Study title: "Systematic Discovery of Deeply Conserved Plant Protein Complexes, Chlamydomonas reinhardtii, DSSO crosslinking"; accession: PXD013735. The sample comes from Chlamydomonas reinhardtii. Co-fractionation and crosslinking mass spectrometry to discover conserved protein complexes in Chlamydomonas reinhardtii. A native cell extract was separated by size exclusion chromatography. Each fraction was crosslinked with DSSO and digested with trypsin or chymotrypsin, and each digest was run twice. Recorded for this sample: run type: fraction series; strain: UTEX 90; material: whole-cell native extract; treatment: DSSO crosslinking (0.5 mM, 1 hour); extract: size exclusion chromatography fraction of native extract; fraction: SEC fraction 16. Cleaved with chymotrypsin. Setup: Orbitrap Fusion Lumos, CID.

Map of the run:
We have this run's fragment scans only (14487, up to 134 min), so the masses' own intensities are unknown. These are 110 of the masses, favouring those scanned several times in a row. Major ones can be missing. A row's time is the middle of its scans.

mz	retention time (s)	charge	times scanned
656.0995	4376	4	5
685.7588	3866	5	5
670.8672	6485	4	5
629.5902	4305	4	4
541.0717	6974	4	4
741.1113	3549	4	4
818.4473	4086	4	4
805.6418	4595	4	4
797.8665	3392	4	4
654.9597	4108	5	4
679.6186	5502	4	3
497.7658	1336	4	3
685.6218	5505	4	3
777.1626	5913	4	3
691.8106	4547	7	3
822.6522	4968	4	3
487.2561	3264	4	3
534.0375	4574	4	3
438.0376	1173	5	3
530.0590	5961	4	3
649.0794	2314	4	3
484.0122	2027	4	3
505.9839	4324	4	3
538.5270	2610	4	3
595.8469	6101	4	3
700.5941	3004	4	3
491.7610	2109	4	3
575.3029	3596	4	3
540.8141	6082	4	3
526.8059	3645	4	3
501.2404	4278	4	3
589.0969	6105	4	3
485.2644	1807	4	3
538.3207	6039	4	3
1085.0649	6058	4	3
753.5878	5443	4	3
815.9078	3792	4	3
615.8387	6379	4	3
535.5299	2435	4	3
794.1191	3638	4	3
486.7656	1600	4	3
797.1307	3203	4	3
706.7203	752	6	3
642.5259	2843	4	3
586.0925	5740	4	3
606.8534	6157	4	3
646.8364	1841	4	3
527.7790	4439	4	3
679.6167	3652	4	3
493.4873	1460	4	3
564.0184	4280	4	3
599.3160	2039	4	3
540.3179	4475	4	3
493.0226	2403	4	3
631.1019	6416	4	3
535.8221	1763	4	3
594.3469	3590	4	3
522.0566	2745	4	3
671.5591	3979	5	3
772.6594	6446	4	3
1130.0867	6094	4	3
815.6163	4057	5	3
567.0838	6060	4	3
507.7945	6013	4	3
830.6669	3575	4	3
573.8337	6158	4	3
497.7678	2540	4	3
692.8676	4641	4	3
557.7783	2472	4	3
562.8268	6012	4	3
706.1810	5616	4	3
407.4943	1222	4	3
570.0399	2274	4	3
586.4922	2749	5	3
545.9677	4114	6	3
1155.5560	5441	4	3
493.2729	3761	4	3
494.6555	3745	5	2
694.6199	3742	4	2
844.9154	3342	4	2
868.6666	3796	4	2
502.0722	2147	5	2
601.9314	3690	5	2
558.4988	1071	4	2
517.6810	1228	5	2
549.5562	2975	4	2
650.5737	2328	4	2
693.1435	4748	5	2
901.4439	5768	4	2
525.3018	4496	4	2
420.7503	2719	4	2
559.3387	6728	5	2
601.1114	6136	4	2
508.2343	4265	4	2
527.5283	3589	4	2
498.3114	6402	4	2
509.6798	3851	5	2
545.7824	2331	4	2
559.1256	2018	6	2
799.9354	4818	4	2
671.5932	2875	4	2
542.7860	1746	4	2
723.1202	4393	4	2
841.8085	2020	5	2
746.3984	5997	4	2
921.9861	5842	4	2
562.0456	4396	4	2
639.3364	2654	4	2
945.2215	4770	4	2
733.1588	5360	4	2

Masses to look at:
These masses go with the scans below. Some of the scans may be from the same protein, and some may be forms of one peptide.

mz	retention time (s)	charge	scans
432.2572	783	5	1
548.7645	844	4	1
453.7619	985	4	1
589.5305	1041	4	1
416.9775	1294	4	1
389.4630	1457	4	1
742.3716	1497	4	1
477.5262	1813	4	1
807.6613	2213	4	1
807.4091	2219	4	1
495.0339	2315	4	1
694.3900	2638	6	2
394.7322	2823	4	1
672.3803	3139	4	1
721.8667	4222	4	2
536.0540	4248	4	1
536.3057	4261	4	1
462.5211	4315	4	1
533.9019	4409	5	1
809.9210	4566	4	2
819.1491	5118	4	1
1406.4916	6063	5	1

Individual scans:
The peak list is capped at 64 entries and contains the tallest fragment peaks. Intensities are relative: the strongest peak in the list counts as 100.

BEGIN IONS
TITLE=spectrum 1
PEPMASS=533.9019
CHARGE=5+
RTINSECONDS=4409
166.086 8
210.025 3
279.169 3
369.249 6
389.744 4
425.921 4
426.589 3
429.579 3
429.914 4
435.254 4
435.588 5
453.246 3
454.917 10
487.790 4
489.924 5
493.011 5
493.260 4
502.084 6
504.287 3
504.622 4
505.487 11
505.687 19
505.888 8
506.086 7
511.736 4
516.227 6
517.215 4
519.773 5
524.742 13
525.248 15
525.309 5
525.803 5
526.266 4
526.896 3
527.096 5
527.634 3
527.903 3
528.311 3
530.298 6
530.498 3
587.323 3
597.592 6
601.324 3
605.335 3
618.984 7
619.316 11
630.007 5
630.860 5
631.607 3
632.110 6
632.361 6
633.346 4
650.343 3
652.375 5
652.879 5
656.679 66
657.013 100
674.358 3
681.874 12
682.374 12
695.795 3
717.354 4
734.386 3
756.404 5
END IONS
Candidate sequences:
- AAHLKANDKIQLPSWVDVVKTGKF (60%)
Protein: Small ribosomal subunit protein eS19 (CHLRE_02g106600v5, A8I403), if the peptide is right
Fragment ions:
- 166.086: y1
- 389.744: y7^2
- 435.254: b12^3
- 435.588: b12^3 isotope
- 454.917: y12^3
- 487.790: y9-18^2
- 504.287: b5-17
- 505.487: y22^5
- 505.687: y22^5 isotope
- 505.888: y22^5 2nd isotope
- 506.086: y22^5 3rd isotope
- 530.298: prec-18^5
- 530.498: prec-17^5
- 587.323: b11-17^2
- 630.007: b17^3
- 633.346: y11^2
- 652.375: b12^2
- 652.879: b12^2 isotope
- 681.874: y12^2
- 682.374: y12^2 isotope

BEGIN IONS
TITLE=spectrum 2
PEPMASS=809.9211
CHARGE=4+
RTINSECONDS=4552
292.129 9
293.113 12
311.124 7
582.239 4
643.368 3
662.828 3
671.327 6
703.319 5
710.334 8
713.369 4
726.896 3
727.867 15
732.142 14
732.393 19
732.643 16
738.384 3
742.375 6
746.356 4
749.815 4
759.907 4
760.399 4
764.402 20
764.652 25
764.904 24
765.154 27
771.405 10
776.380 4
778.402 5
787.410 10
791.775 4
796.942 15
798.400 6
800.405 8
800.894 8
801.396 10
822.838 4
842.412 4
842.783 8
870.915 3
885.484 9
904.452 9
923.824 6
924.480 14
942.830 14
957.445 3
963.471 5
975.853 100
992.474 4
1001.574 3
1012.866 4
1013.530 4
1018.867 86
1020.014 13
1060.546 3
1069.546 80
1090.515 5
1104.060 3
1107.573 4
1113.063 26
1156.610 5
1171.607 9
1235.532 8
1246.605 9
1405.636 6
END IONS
Candidate sequences:
- VAKGIRSGVLNDLGSGSNVDLC(cam)VITKDGVEY picked at isotope +1 (90%)
Protein: Proteasome subunit beta (CHLRE_10g424400v5, A8ICB3)
Fragment ions:
- 293.113: y2-18
- 311.124: y2
- 582.239: y5
- 710.334: y6
- 738.384: b22^3
- 771.405: b23^3
- 842.783: b25^3
- 885.484: b26^3
- 923.824: b27^3
- 942.830: b28^3
- 975.853: b29^3
- 1018.867: b30^3
- 1156.610: b23^2

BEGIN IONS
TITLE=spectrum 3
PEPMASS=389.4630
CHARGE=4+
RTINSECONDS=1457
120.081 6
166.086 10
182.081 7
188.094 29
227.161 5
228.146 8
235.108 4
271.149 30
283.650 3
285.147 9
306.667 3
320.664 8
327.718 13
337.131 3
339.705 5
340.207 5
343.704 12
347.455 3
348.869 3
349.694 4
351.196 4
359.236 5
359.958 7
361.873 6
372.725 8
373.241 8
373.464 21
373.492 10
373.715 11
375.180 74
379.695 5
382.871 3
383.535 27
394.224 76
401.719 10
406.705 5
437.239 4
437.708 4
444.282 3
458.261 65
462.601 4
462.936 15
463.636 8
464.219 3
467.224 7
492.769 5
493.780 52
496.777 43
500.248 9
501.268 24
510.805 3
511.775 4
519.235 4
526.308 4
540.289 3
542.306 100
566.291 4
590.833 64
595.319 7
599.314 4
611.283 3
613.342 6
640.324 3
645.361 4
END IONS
Candidate sequences:
- RAM(ox)PPAITPSRRW (99%)
Protein: Right handed beta helix domain-containing protein (CHLRE_09g401050v5, A0A2K3DCU8)
Fragment ions:
- 188.094: b3^2
- 228.146: b2
- 285.147: b5^2
- 320.664: b6^2
- 351.196: y5^2
- 361.873: y9^3
- 373.464: prec-64^4
- 373.715: prec-64^4 isotope
- 375.180: b3
- 394.224: y10^3
- 401.719: y6^2
- 458.261: y7^2
- 493.780: y8^2
- 542.306: y9^2
- 590.833: y10^2
- 640.324: b6

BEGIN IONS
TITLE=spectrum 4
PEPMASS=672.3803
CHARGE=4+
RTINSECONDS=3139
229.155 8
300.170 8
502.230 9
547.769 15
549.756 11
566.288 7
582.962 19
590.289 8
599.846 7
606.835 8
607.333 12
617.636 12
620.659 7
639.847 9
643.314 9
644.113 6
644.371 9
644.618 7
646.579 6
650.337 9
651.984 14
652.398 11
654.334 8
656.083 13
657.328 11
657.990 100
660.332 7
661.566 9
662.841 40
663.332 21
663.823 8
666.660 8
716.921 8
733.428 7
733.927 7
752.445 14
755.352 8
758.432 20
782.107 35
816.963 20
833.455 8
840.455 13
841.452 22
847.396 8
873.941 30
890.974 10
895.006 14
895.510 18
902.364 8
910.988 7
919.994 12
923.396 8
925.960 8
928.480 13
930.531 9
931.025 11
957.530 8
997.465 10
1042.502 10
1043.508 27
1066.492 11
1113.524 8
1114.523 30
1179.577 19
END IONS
Candidate sequences:
- (ac)-ATKAGVEKAGVEAEAPQVHRIRITL (70%)
- ATK(ac)AGVEKAGVEAEAPQVHRIRITL (15%)
- ATKAGVEK(ac)AGVEAEAPQVHRIRITL (5%)
Protein: Small ribosomal subunit protein uS10 domain-containing protein (CHLRE_16g660150v5, A0A2K3CTK0)
Fragment ions (top candidate):
- 300.170: b9^3
- 644.113: y24^4
- 652.398: y11^2
- 716.921: y12^2
- 752.445: y13^2
- 758.432: y21^3
- 782.107: y22^3
- 816.963: y14^2
- 895.006: y16^2
- 895.510: y16^2 isotope
- 930.531: y17^2
- 931.025: y17^2 isotope

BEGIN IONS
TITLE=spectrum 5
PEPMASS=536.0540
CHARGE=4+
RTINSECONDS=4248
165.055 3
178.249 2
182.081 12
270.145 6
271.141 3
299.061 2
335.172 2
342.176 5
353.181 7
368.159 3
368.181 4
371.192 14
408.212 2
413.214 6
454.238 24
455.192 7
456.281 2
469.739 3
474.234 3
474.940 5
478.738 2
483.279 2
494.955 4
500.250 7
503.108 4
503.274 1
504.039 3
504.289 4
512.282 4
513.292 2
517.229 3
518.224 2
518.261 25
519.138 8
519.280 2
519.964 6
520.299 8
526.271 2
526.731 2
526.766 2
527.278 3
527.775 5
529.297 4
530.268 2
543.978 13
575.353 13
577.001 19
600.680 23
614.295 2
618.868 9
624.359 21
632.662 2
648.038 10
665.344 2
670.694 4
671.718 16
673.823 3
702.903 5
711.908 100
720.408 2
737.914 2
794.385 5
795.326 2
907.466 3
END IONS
Candidate sequences:
- GAAAAAVFPDVSRGKIVAVRW (65%)
Protein: Uncharacterized protein (CHLRE_10g428664v5, A0A2K3D9P4), if the peptide is right
Fragment ions:
- 271.141: b4
- 342.176: b5
- 413.214: b6
- 456.281: y8-17^2
- 494.955: y13^3
- 504.039: y19^4
- 504.289: y19^4 isotope
- 512.282: b7
- 513.292: y4-18
- 543.978: y14^3
- 577.001: y15^3
- 600.680: y16^3
- 624.359: y17^3
- 648.038: y18^3
- 671.718: y19^3

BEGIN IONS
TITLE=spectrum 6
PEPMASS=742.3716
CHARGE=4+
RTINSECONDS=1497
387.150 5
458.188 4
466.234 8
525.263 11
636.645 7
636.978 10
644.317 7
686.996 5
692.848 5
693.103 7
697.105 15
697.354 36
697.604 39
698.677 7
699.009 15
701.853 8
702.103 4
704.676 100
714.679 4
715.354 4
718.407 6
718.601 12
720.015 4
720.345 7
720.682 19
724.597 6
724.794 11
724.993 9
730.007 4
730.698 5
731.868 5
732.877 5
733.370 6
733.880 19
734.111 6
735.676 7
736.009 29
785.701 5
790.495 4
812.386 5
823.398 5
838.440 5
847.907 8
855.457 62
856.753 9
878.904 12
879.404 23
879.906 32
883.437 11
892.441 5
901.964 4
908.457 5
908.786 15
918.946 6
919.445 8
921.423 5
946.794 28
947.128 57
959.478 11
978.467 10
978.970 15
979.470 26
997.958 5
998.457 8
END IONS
Candidate sequences:
- KDGVVLGADTRSTSGSTVADKNC(cam)SKIHY (90%)
Protein: Proteasome subunit beta (CHLRE_10g424400v5, A8ICB3)
Fragment ions:
- 525.263: y8^2
- 704.676: y19^3
- 785.701: y22^3
- 823.398: y23^3
- 855.457: b9
- 901.964: b19^2
- 908.457: y26^3
- 908.786: y26^3 isotope
- 921.423: y7
- 946.794: y27^3
- 947.128: y27^3 isotope
- 959.478: b20^2

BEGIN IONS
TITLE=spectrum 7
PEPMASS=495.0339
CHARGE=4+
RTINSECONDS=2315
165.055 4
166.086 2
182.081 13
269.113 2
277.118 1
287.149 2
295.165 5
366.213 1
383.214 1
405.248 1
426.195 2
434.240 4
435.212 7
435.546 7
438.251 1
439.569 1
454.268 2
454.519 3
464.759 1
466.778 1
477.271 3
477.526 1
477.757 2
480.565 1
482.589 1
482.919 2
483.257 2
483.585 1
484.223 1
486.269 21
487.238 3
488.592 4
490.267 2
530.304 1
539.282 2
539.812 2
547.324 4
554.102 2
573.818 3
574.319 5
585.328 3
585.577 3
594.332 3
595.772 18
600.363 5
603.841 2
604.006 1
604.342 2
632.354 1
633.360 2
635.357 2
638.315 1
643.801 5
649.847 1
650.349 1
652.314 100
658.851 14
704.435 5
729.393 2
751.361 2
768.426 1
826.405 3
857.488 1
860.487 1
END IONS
Candidate sequences:
- SRSAKAGLQFPVGRIARY (75%)
Protein: Histone H2A (H2A-II, P50567), if the peptide is right
Fragment ions:
- 182.081: y1
- 530.304: b5
- 539.812: y9^2
- 603.841: y10^2
- 604.342: y10^2 isotope

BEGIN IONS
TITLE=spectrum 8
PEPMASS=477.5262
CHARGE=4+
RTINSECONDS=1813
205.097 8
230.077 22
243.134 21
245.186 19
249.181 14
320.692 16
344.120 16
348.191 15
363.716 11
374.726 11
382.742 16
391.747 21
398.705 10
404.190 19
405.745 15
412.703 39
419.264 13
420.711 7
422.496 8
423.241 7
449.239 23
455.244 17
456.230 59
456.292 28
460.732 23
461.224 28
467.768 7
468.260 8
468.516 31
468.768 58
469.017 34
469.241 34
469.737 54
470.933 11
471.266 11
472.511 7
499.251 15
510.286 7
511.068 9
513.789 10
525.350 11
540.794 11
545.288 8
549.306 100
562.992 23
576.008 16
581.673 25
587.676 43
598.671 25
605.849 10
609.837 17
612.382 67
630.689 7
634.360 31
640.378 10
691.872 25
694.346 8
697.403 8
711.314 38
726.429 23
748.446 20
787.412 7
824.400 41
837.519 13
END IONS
Candidate sequences:
- LGRVVDGLARPVDGKGAVQ (90%)
Protein: ATP synthase subunit alpha, chloroplastic (atpA, P26526)
Fragment ions:
- 320.692: b6^2
- 405.745: b8^2
- 423.241: y13^3
- 468.260: RPVD internal
- 513.789: y10^2
- 525.350: b5
- 540.794: y11-17^2
- 549.306: y11^2
- 587.676: b18^3
- 598.671: y18^3
- 605.849: y12^2
- 612.382: a6
- 634.360: y13^2
- 640.378: b6
- 691.872: y14^2
- 697.403: b7

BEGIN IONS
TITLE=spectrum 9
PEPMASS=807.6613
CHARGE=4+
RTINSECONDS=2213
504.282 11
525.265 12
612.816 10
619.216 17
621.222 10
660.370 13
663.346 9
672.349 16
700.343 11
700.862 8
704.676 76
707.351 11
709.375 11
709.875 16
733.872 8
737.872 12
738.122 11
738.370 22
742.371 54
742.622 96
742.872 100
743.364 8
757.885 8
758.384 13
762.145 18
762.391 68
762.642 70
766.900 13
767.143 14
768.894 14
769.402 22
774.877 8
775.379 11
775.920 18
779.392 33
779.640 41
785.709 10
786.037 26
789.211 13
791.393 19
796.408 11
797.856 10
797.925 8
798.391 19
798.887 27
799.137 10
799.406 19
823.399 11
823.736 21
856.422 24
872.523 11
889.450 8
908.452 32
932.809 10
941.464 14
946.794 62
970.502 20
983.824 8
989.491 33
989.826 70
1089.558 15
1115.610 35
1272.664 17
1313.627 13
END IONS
Candidate sequences:
- IFKDGVVLGADTRSTSGSTVADKNC(cam)SKIHY picked at isotope +1 (90%)
Protein: Proteasome subunit beta (CHLRE_10g424400v5, A8ICB3)
Fragment ions:
- 504.282: b4
- 525.265: y8^2
- 660.370: b6
- 704.676: y19^3
- 742.371: y28^4
- 742.622: y28^4 isotope
- 742.872: y28^4 2nd isotope
- 769.402: b23^3
- 785.709: y22^3
- 786.037: y22^3 isotope
- 823.399: y23^3
- 823.736: y23^3 isotope
- 856.422: y24^3
- 872.523: b8
- 889.450: y25^3
- 908.452: y26^3
- 946.794: y27^3
- 989.491: y28^3
- 989.826: y28^3 isotope
- 1089.558: b22^2
- 1115.610: b11

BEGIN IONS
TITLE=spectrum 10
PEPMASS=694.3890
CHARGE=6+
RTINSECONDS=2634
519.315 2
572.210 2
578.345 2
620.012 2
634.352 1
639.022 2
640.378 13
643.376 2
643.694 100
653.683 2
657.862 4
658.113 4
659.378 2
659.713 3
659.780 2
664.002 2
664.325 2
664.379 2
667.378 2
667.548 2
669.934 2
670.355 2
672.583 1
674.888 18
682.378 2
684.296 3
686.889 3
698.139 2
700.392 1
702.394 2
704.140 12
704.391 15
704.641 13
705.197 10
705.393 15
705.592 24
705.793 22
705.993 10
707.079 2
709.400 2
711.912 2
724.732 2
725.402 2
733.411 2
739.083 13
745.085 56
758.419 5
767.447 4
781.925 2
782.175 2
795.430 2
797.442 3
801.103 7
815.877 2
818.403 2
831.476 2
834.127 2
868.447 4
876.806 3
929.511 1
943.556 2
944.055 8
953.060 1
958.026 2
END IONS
Candidate sequences:
- LGRVVDGLARPVDGKGAVQTKDSRAIESPAPGIVARRSVY (90%)
Protein: ATP synthase subunit alpha, chloroplastic (atpA, P26526)
Fragment ions:
- 519.315: b10^2
- 640.378: b6
- 643.376: y12^2
- 643.694: y18^3
- 674.888: b13^2
- 686.889: y13^2
- 724.732: y20^3
- 733.411: y6-18
- 745.085: b22^3
- 758.419: y21^3
- 767.447: b15^2
- 801.103: y22^3
- 831.476: b17^2
- 834.127: y23^3
- 876.806: y25^3

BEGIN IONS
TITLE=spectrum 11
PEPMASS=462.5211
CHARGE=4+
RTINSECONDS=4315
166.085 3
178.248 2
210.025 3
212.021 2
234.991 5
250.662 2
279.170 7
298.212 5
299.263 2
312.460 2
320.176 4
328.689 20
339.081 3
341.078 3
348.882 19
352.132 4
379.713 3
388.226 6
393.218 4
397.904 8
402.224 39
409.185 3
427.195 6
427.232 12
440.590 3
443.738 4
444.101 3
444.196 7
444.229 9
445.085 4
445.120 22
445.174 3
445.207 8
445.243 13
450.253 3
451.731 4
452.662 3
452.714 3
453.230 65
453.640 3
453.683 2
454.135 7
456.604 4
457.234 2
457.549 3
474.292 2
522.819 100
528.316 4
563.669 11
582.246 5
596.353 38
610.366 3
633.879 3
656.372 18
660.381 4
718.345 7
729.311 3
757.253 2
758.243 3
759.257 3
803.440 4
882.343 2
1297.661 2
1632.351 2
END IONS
Candidate sequences:
- SAKAGLQFPVGRIARYL (90%)
Protein: Histone H2A (H2A-II, P50567)
Fragment ions:
- 320.176: b7-17^2
- 328.689: b7^2
- 348.882: y9^3
- 393.218: b8-18^2
- 397.904: y10^3
- 402.224: b8^2
- 440.590: y11^3
- 474.292: y8^2
- 522.819: y9^2
- 528.316: b6
- 563.669: y15^3
- 596.353: y10^2
- 656.372: b7
- 660.381: y11^2
- 803.440: b8

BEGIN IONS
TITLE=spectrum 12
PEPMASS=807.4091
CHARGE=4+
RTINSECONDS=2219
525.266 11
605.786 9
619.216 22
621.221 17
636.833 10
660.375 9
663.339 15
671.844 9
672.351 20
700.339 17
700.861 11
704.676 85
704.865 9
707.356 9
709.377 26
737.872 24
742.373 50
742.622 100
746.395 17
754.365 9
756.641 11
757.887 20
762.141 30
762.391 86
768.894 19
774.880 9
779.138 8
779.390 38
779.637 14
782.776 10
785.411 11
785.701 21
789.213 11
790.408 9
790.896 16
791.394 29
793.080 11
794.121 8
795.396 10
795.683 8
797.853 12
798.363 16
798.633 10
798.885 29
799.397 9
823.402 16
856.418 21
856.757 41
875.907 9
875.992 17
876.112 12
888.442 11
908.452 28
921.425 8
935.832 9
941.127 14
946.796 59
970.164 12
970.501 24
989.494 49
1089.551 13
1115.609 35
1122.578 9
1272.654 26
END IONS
Relative to scan 6, the neutral mass is about 260.15 Da heavier. Shared peaks include that scan's y7, y8^2, y19^3, y22^3, y23^3, y26^3 and y27^3. Shifted by that mass, divided by the ion's charge: scan 6's b9 to 1115.609 (b11 here), b20^2 to 1089.551 (b22^2 here).
Candidate sequences:
- IFKDGVVLGADTRSTSGSTVADKNC(cam)SKIHY (90%)
Protein: Proteasome subunit beta (CHLRE_10g424400v5, A8ICB3)
Fragment ions:
- 525.266: y8^2
- 660.375: b6
- 704.676: y19^3
- 742.373: y28^4
- 742.622: y28^4 isotope
- 779.138: y29^4
- 785.701: y22^3
- 823.402: y23^3
- 856.418: y24^3
- 856.757: y24^3 isotope
- 875.907: y16-17^2
- 908.452: y26^3
- 921.425: y7
- 946.796: y27^3
- 970.164: b28^3
- 970.501: b28^3 isotope
- 989.494: y28^3
- 1089.551: b22^2
- 1115.609: b11

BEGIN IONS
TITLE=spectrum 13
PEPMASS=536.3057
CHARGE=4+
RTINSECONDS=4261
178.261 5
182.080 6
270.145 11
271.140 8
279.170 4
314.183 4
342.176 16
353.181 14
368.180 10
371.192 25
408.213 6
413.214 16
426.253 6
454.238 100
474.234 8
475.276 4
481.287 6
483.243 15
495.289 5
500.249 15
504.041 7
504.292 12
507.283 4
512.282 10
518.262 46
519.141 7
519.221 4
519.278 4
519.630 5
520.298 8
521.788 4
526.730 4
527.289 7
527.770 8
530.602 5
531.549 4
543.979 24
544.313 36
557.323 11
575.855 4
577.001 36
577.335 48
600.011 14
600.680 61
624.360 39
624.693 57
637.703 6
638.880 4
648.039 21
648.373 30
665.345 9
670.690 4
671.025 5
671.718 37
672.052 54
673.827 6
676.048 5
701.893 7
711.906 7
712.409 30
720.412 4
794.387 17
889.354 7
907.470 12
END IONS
Candidate sequences:
- AGAAAGLAAAVTGKGHRRRRHG picked at isotope +1 (40%)
- GAAAAAVFPDVSRGKIVAVRW picked at isotope +1 (25%)
Fragment ions (top candidate):
- 271.140: b4
- 314.183: a5
- 342.176: b5
- 504.041: y20^4
- 504.292: y20^4 isotope
- 512.282: b7
- 520.298: y14^3
- 531.549: prec-18^4
- 543.979: y15^3
- 544.313: y15^3 isotope
- 600.680: y17^3
- 624.360: y18^3
- 624.693: y18^3 isotope
- 648.039: y19^3
- 648.373: y19^3 isotope
- 671.718: y20^3
- 672.052: y20^3 isotope

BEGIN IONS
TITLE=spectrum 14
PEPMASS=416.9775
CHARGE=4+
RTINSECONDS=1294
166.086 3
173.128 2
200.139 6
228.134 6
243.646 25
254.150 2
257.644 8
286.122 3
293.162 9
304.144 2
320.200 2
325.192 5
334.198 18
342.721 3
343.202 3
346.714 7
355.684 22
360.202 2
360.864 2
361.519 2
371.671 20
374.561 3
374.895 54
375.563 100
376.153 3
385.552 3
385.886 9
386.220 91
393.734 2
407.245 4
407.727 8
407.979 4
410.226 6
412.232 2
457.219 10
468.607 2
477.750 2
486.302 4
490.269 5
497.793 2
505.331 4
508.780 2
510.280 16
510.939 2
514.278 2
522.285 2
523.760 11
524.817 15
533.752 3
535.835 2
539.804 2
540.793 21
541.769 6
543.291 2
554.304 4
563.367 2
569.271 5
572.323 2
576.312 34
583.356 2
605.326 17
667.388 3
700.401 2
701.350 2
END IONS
Candidate sequences:
- RM(ox)PIAPREDPPRTL (85%)
Protein: Right handed beta helix domain-containing protein (CHLRE_09g401050v5, A0A2K3DCU8)
Fragment ions:
- 257.644: b4^2
- 293.162: b5^2
- 304.144: b2
- 360.864: y9^3
- 361.519: b9^3
- 486.302: y4
- 514.278: b4
- 540.793: y9^2
- 541.769: b9^2
- 576.312: y10^2
- 583.356: y5

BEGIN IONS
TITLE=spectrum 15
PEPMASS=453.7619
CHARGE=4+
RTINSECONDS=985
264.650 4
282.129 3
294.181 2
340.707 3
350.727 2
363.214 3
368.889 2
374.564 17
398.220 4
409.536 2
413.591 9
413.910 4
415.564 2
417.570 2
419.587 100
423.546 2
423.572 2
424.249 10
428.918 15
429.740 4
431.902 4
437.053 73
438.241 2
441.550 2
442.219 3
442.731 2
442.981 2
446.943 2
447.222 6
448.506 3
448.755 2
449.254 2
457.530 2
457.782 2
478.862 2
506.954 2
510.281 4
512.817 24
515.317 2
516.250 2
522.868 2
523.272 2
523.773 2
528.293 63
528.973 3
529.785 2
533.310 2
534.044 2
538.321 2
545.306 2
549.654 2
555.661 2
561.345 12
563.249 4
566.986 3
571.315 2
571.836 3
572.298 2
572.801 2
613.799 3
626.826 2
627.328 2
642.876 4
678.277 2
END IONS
Candidate sequences:
- INAKKAKGVNPYPHKF (99%)
Protein: Lysine--tRNA ligase (CHLRE_03g160500v5, A8J7C8)
Fragment ions:
- 264.650: y4^2
- 294.181: y2
- 363.214: PHK internal
- 374.564: b11^3
- 428.918: b12^3
- 506.954: b14^3
- 510.281: y4-18
- 512.817: b10^2
- 528.293: y4
- 528.973: y14^3
- 549.654: b15^3
- 561.345: b11^2
- 566.986: y15^3
- 642.876: b12^2

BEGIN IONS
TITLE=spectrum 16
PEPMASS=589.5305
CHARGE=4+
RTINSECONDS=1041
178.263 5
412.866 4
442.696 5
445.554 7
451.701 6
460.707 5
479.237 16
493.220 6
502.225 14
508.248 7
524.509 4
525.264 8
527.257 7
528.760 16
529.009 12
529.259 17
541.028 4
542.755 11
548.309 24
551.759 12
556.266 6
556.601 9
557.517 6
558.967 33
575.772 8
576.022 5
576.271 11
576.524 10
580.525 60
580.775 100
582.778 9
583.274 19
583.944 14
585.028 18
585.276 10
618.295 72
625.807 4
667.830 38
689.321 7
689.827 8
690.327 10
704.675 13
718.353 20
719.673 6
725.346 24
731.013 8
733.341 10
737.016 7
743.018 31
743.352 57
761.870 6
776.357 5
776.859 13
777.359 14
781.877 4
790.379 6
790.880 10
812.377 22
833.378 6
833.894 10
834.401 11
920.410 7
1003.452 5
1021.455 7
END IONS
Against scan 6, the neutral mass is about 611.36 Da lighter. Shared peaks include that scan's y8^2 and y19^3. Moved by the same mass, divided by the ion's charge: scan 6's y27^3 to 743.018 (y20^3 here).
Candidate sequences:
- GADTRSTSGSTVADKNC(cam)SKIHY (99%)
Protein: Proteasome subunit beta (CHLRE_10g424400v5, A8ICB3)
Fragment ions:
- 445.554: y11^3
- 451.701: b10-18^2
- 460.707: b10^2
- 479.237: y12^3
- 502.225: b11-18^2
- 508.248: y13^3
- 525.264: y8^2
- 527.257: y14^3
- 528.760: y19^4
- 529.009: y19^4 isotope
- 529.259: y19^4 2nd isotope
- 551.759: b12-18^2
- 556.266: y15^3
- 556.601: y15^3 isotope
- 557.517: y20^4
- 582.778: y9^2
- 585.028: prec-18^4
- 585.276: prec-17^4
- 618.295: y10^2
- 667.830: y11^2
- 689.321: b7
- 704.675: y19^3
- 718.353: y12^2
- 725.346: b21^3
- 743.018: y20^3
- 743.352: y20^3 isotope
- 761.870: y13^2
- 776.357: b8
- 790.379: y14^2
- 790.880: y14^2 isotope
- 833.378: b9
- 833.894: y15^2
- 834.401: y15^2 isotope
- 920.410: b10
- 1003.452: b11-18
- 1021.455: b11

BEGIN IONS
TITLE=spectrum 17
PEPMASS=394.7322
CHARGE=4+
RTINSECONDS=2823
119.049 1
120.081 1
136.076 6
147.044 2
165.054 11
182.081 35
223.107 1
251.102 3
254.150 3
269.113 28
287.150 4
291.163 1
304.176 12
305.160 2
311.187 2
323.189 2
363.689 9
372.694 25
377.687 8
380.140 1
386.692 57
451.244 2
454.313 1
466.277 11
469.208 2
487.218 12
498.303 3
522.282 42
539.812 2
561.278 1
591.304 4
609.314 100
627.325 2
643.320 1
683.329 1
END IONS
Candidate sequences:
- KAGLQFPVGRIARY (25%)
Protein: Histone H2A (H2A-II, P50567), if the peptide is right
Fragment ions:
- 120.081: b3-18^2
- 136.076: immonium Y
- 182.081: y1
- 311.187: y8^3
- 323.189: b6^2
- 466.277: y8^2
- 498.303: b5
- 539.812: y9^2

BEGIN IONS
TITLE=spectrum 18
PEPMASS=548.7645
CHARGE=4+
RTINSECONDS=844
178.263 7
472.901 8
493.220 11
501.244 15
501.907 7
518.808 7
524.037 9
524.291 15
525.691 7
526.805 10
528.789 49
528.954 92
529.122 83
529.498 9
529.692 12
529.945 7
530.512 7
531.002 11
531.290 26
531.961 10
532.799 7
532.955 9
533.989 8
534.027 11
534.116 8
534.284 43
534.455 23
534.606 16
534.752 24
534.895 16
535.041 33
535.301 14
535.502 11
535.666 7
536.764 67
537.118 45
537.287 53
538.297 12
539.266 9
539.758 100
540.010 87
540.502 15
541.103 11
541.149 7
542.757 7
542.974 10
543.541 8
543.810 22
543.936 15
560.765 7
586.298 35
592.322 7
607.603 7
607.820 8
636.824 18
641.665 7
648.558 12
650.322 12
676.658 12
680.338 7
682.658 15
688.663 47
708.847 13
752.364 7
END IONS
Compared with scan 16, the neutral mass is about 163.06 Da lighter. Moved by the same mass, divided by the ion's charge: that scan's y10^2 to 536.764 (y9^2 here), y11^2 to 586.298 (y10^2 here), y12^2 to 636.824 (y11^2 here), y13^2 to 680.338 (y12^2 here), y14^2 to 708.847 (y13^2 here).
Candidate sequences:
- GADTRSTSGSTVADKNC(cam)SKIH (90%)
Protein: Proteasome subunit beta (CHLRE_10g424400v5, A8ICB3)
Fragment ions:
- 472.901: y13^3
- 501.244: b5
- 501.907: y14^3
- 536.764: y9^2
- 560.765: b12^2
- 586.298: y10^2
- 636.824: y11^2
- 650.322: y18^3
- 680.338: y12^2
- 688.663: y19^3
- 708.847: y13^2
- 752.364: y14^2

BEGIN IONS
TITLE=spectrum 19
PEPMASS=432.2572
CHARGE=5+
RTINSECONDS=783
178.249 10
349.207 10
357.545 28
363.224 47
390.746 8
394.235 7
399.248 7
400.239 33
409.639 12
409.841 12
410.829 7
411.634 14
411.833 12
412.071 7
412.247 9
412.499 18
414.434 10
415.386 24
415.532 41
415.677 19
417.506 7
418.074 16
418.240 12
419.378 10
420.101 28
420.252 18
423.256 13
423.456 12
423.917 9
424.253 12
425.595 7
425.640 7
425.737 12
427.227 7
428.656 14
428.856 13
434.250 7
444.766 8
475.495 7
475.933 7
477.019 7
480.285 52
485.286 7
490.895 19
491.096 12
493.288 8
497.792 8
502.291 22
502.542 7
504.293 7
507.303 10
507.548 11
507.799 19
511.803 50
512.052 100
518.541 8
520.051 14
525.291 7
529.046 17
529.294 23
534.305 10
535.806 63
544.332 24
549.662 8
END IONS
Candidate sequences:
- (ac)-AGRGKGKTSGKKAVSRSAKAGL (55%)
Protein: Histone H2A (H2A-II, P50567), if the peptide is right
Fragment ions:
- 349.207: b7^2
- 363.224: y11^3
- 399.248: GRGK internal
- 400.239: b12^3
- 423.917: b13^3
- 424.253: b13^3 isotope
- 428.656: prec-18^5
- 428.856: prec-17^5
- 444.766: y9^2
- 480.285: y10^2
- 529.294: y6-17
- 535.806: b11^2
- 544.332: y11^2

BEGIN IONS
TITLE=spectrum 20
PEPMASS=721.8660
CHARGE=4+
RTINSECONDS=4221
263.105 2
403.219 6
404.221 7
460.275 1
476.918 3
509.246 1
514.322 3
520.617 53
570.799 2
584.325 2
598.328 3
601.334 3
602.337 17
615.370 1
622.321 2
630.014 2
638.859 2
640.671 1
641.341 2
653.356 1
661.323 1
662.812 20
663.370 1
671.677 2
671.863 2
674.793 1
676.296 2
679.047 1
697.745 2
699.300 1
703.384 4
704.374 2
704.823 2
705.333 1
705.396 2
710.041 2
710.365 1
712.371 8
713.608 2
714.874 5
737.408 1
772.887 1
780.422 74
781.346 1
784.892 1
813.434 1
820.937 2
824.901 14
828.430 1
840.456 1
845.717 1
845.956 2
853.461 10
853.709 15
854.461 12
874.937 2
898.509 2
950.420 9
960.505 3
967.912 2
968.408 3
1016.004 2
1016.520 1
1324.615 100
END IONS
Candidate sequences: unknown

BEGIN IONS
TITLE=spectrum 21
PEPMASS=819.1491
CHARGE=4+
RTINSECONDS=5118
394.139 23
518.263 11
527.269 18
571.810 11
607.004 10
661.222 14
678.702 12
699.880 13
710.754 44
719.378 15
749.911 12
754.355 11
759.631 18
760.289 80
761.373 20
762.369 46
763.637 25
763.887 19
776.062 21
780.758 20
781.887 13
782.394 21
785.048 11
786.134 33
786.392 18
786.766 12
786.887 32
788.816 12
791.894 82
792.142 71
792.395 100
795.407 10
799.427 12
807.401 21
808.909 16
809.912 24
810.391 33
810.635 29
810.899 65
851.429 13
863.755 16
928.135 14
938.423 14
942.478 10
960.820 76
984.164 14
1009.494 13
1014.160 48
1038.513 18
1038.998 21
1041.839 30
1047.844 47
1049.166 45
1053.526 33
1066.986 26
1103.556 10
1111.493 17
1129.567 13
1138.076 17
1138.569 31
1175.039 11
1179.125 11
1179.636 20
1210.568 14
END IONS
Candidate sequences:
- KELGEELKDVGSIVIAHVDC(cam)TTDRDVC(cam)TN (55%)
Protein: Uncharacterized protein (CHLRE_16g692751v5, A8JBH7), if the peptide is right
Fragment ions:
- 394.139: y3
- 607.004: b17^3
- 699.880: b13^2
- 782.394: b7-17
- 799.427: b7
- 938.423: y16^2
- 960.820: b26^3
- 1014.160: b27^3
- 1047.844: b28^3
- 1049.166: y28^3
- 1066.986: y19^2
- 1138.569: b21-18^2

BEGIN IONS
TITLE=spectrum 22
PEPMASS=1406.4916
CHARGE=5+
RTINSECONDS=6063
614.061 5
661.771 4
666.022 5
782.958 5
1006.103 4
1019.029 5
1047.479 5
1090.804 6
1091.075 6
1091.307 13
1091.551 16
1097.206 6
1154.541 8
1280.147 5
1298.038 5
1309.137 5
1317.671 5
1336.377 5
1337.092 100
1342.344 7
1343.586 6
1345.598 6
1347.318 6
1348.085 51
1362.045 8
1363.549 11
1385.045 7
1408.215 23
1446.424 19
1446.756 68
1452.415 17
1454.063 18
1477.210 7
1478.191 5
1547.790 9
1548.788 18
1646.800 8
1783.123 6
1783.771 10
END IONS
Candidate sequences: unknown

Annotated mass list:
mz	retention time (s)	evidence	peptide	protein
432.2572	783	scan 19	(ac)-AGRGKGKTSGKKAVSRSAKAGL (uncertain)	H2A-II, if the peptide is right
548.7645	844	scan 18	GADTRSTSGSTVADKNC(cam)SKIH	Proteasome subunit beta (A8ICB3)
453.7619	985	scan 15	INAKKAKGVNPYPHKF	Lysine--tRNA ligase (A8J7C8)
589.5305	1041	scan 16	GADTRSTSGSTVADKNC(cam)SKIHY	Proteasome subunit beta (A8ICB3)
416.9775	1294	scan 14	RM(ox)PIAPREDPPRTL	Right handed beta helix domain-containing protein (A0A2K3DCU8)
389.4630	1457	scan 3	RAM(ox)PPAITPSRRW	Right handed beta helix domain-containing protein (A0A2K3DCU8)
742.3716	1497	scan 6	KDGVVLGADTRSTSGSTVADKNC(cam)SKIHY	Proteasome subunit beta (A8ICB3)
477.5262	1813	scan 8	LGRVVDGLARPVDGKGAVQ	atpA
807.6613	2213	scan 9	IFKDGVVLGADTRSTSGSTVADKNC(cam)SKIHY picked at isotope +1	Proteasome subunit beta (A8ICB3)
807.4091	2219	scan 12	IFKDGVVLGADTRSTSGSTVADKNC(cam)SKIHY	Proteasome subunit beta (A8ICB3)
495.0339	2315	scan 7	SRSAKAGLQFPVGRIARY (uncertain)	H2A-II, if the peptide is right
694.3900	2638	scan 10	LGRVVDGLARPVDGKGAVQTKDSRAIESPAPGIVARRSVY	atpA
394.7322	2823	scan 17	KAGLQFPVGRIARY (only a guess)	H2A-II, if the peptide is right
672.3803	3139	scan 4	(ac)-ATKAGVEKAGVEAEAPQVHRIRITL (site uncertain)	Small ribosomal subunit protein uS10 domain-containing protein (A0A2K3CTK0)
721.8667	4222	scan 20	unlabelled	-
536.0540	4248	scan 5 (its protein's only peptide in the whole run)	GAAAAAVFPDVSRGKIVAVRW (uncertain)	Uncharacterized protein (A0A2K3D9P4), if the peptide is right (rests on one peptide)
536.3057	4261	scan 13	AGAAAGLAAAVTGKGHRRRRHG picked at isotope +1 (only a guess)	-
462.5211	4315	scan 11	SAKAGLQFPVGRIARYL	H2A-II
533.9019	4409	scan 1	AAHLKANDKIQLPSWVDVVKTGKF (uncertain)	Small ribosomal subunit protein eS19 (A8I403), if the peptide is right
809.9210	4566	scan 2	VAKGIRSGVLNDLGSGSNVDLC(cam)VITKDGVEY picked at isotope +1	Proteasome subunit beta (A8ICB3)
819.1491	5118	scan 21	KELGEELKDVGSIVIAHVDC(cam)TTDRDVC(cam)TN (uncertain)	Uncharacterized protein (A8JBH7), if the peptide is right
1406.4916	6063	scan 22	unlabelled	-

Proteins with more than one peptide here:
- Scans 2, 6, 9, 12, 16 and 18: 5 peptides of Proteasome subunit beta (CHLRE_10g424400v5, A8ICB3). These scans cover residues 41-70 and 189-219 of its 270 residues.
- Scans 3 and 14: 2 peptides of Right handed beta helix domain-containing protein (CHLRE_09g401050v5, A0A2K3DCU8). These scans cover residues 1168-1181 and 1408-1420 of its 1849 residues.
- Scans 8 and 10: 2 peptides of ATP synthase subunit alpha, chloroplastic (atpA, P26526). These scans cover residues 105-144 of its 508 residues.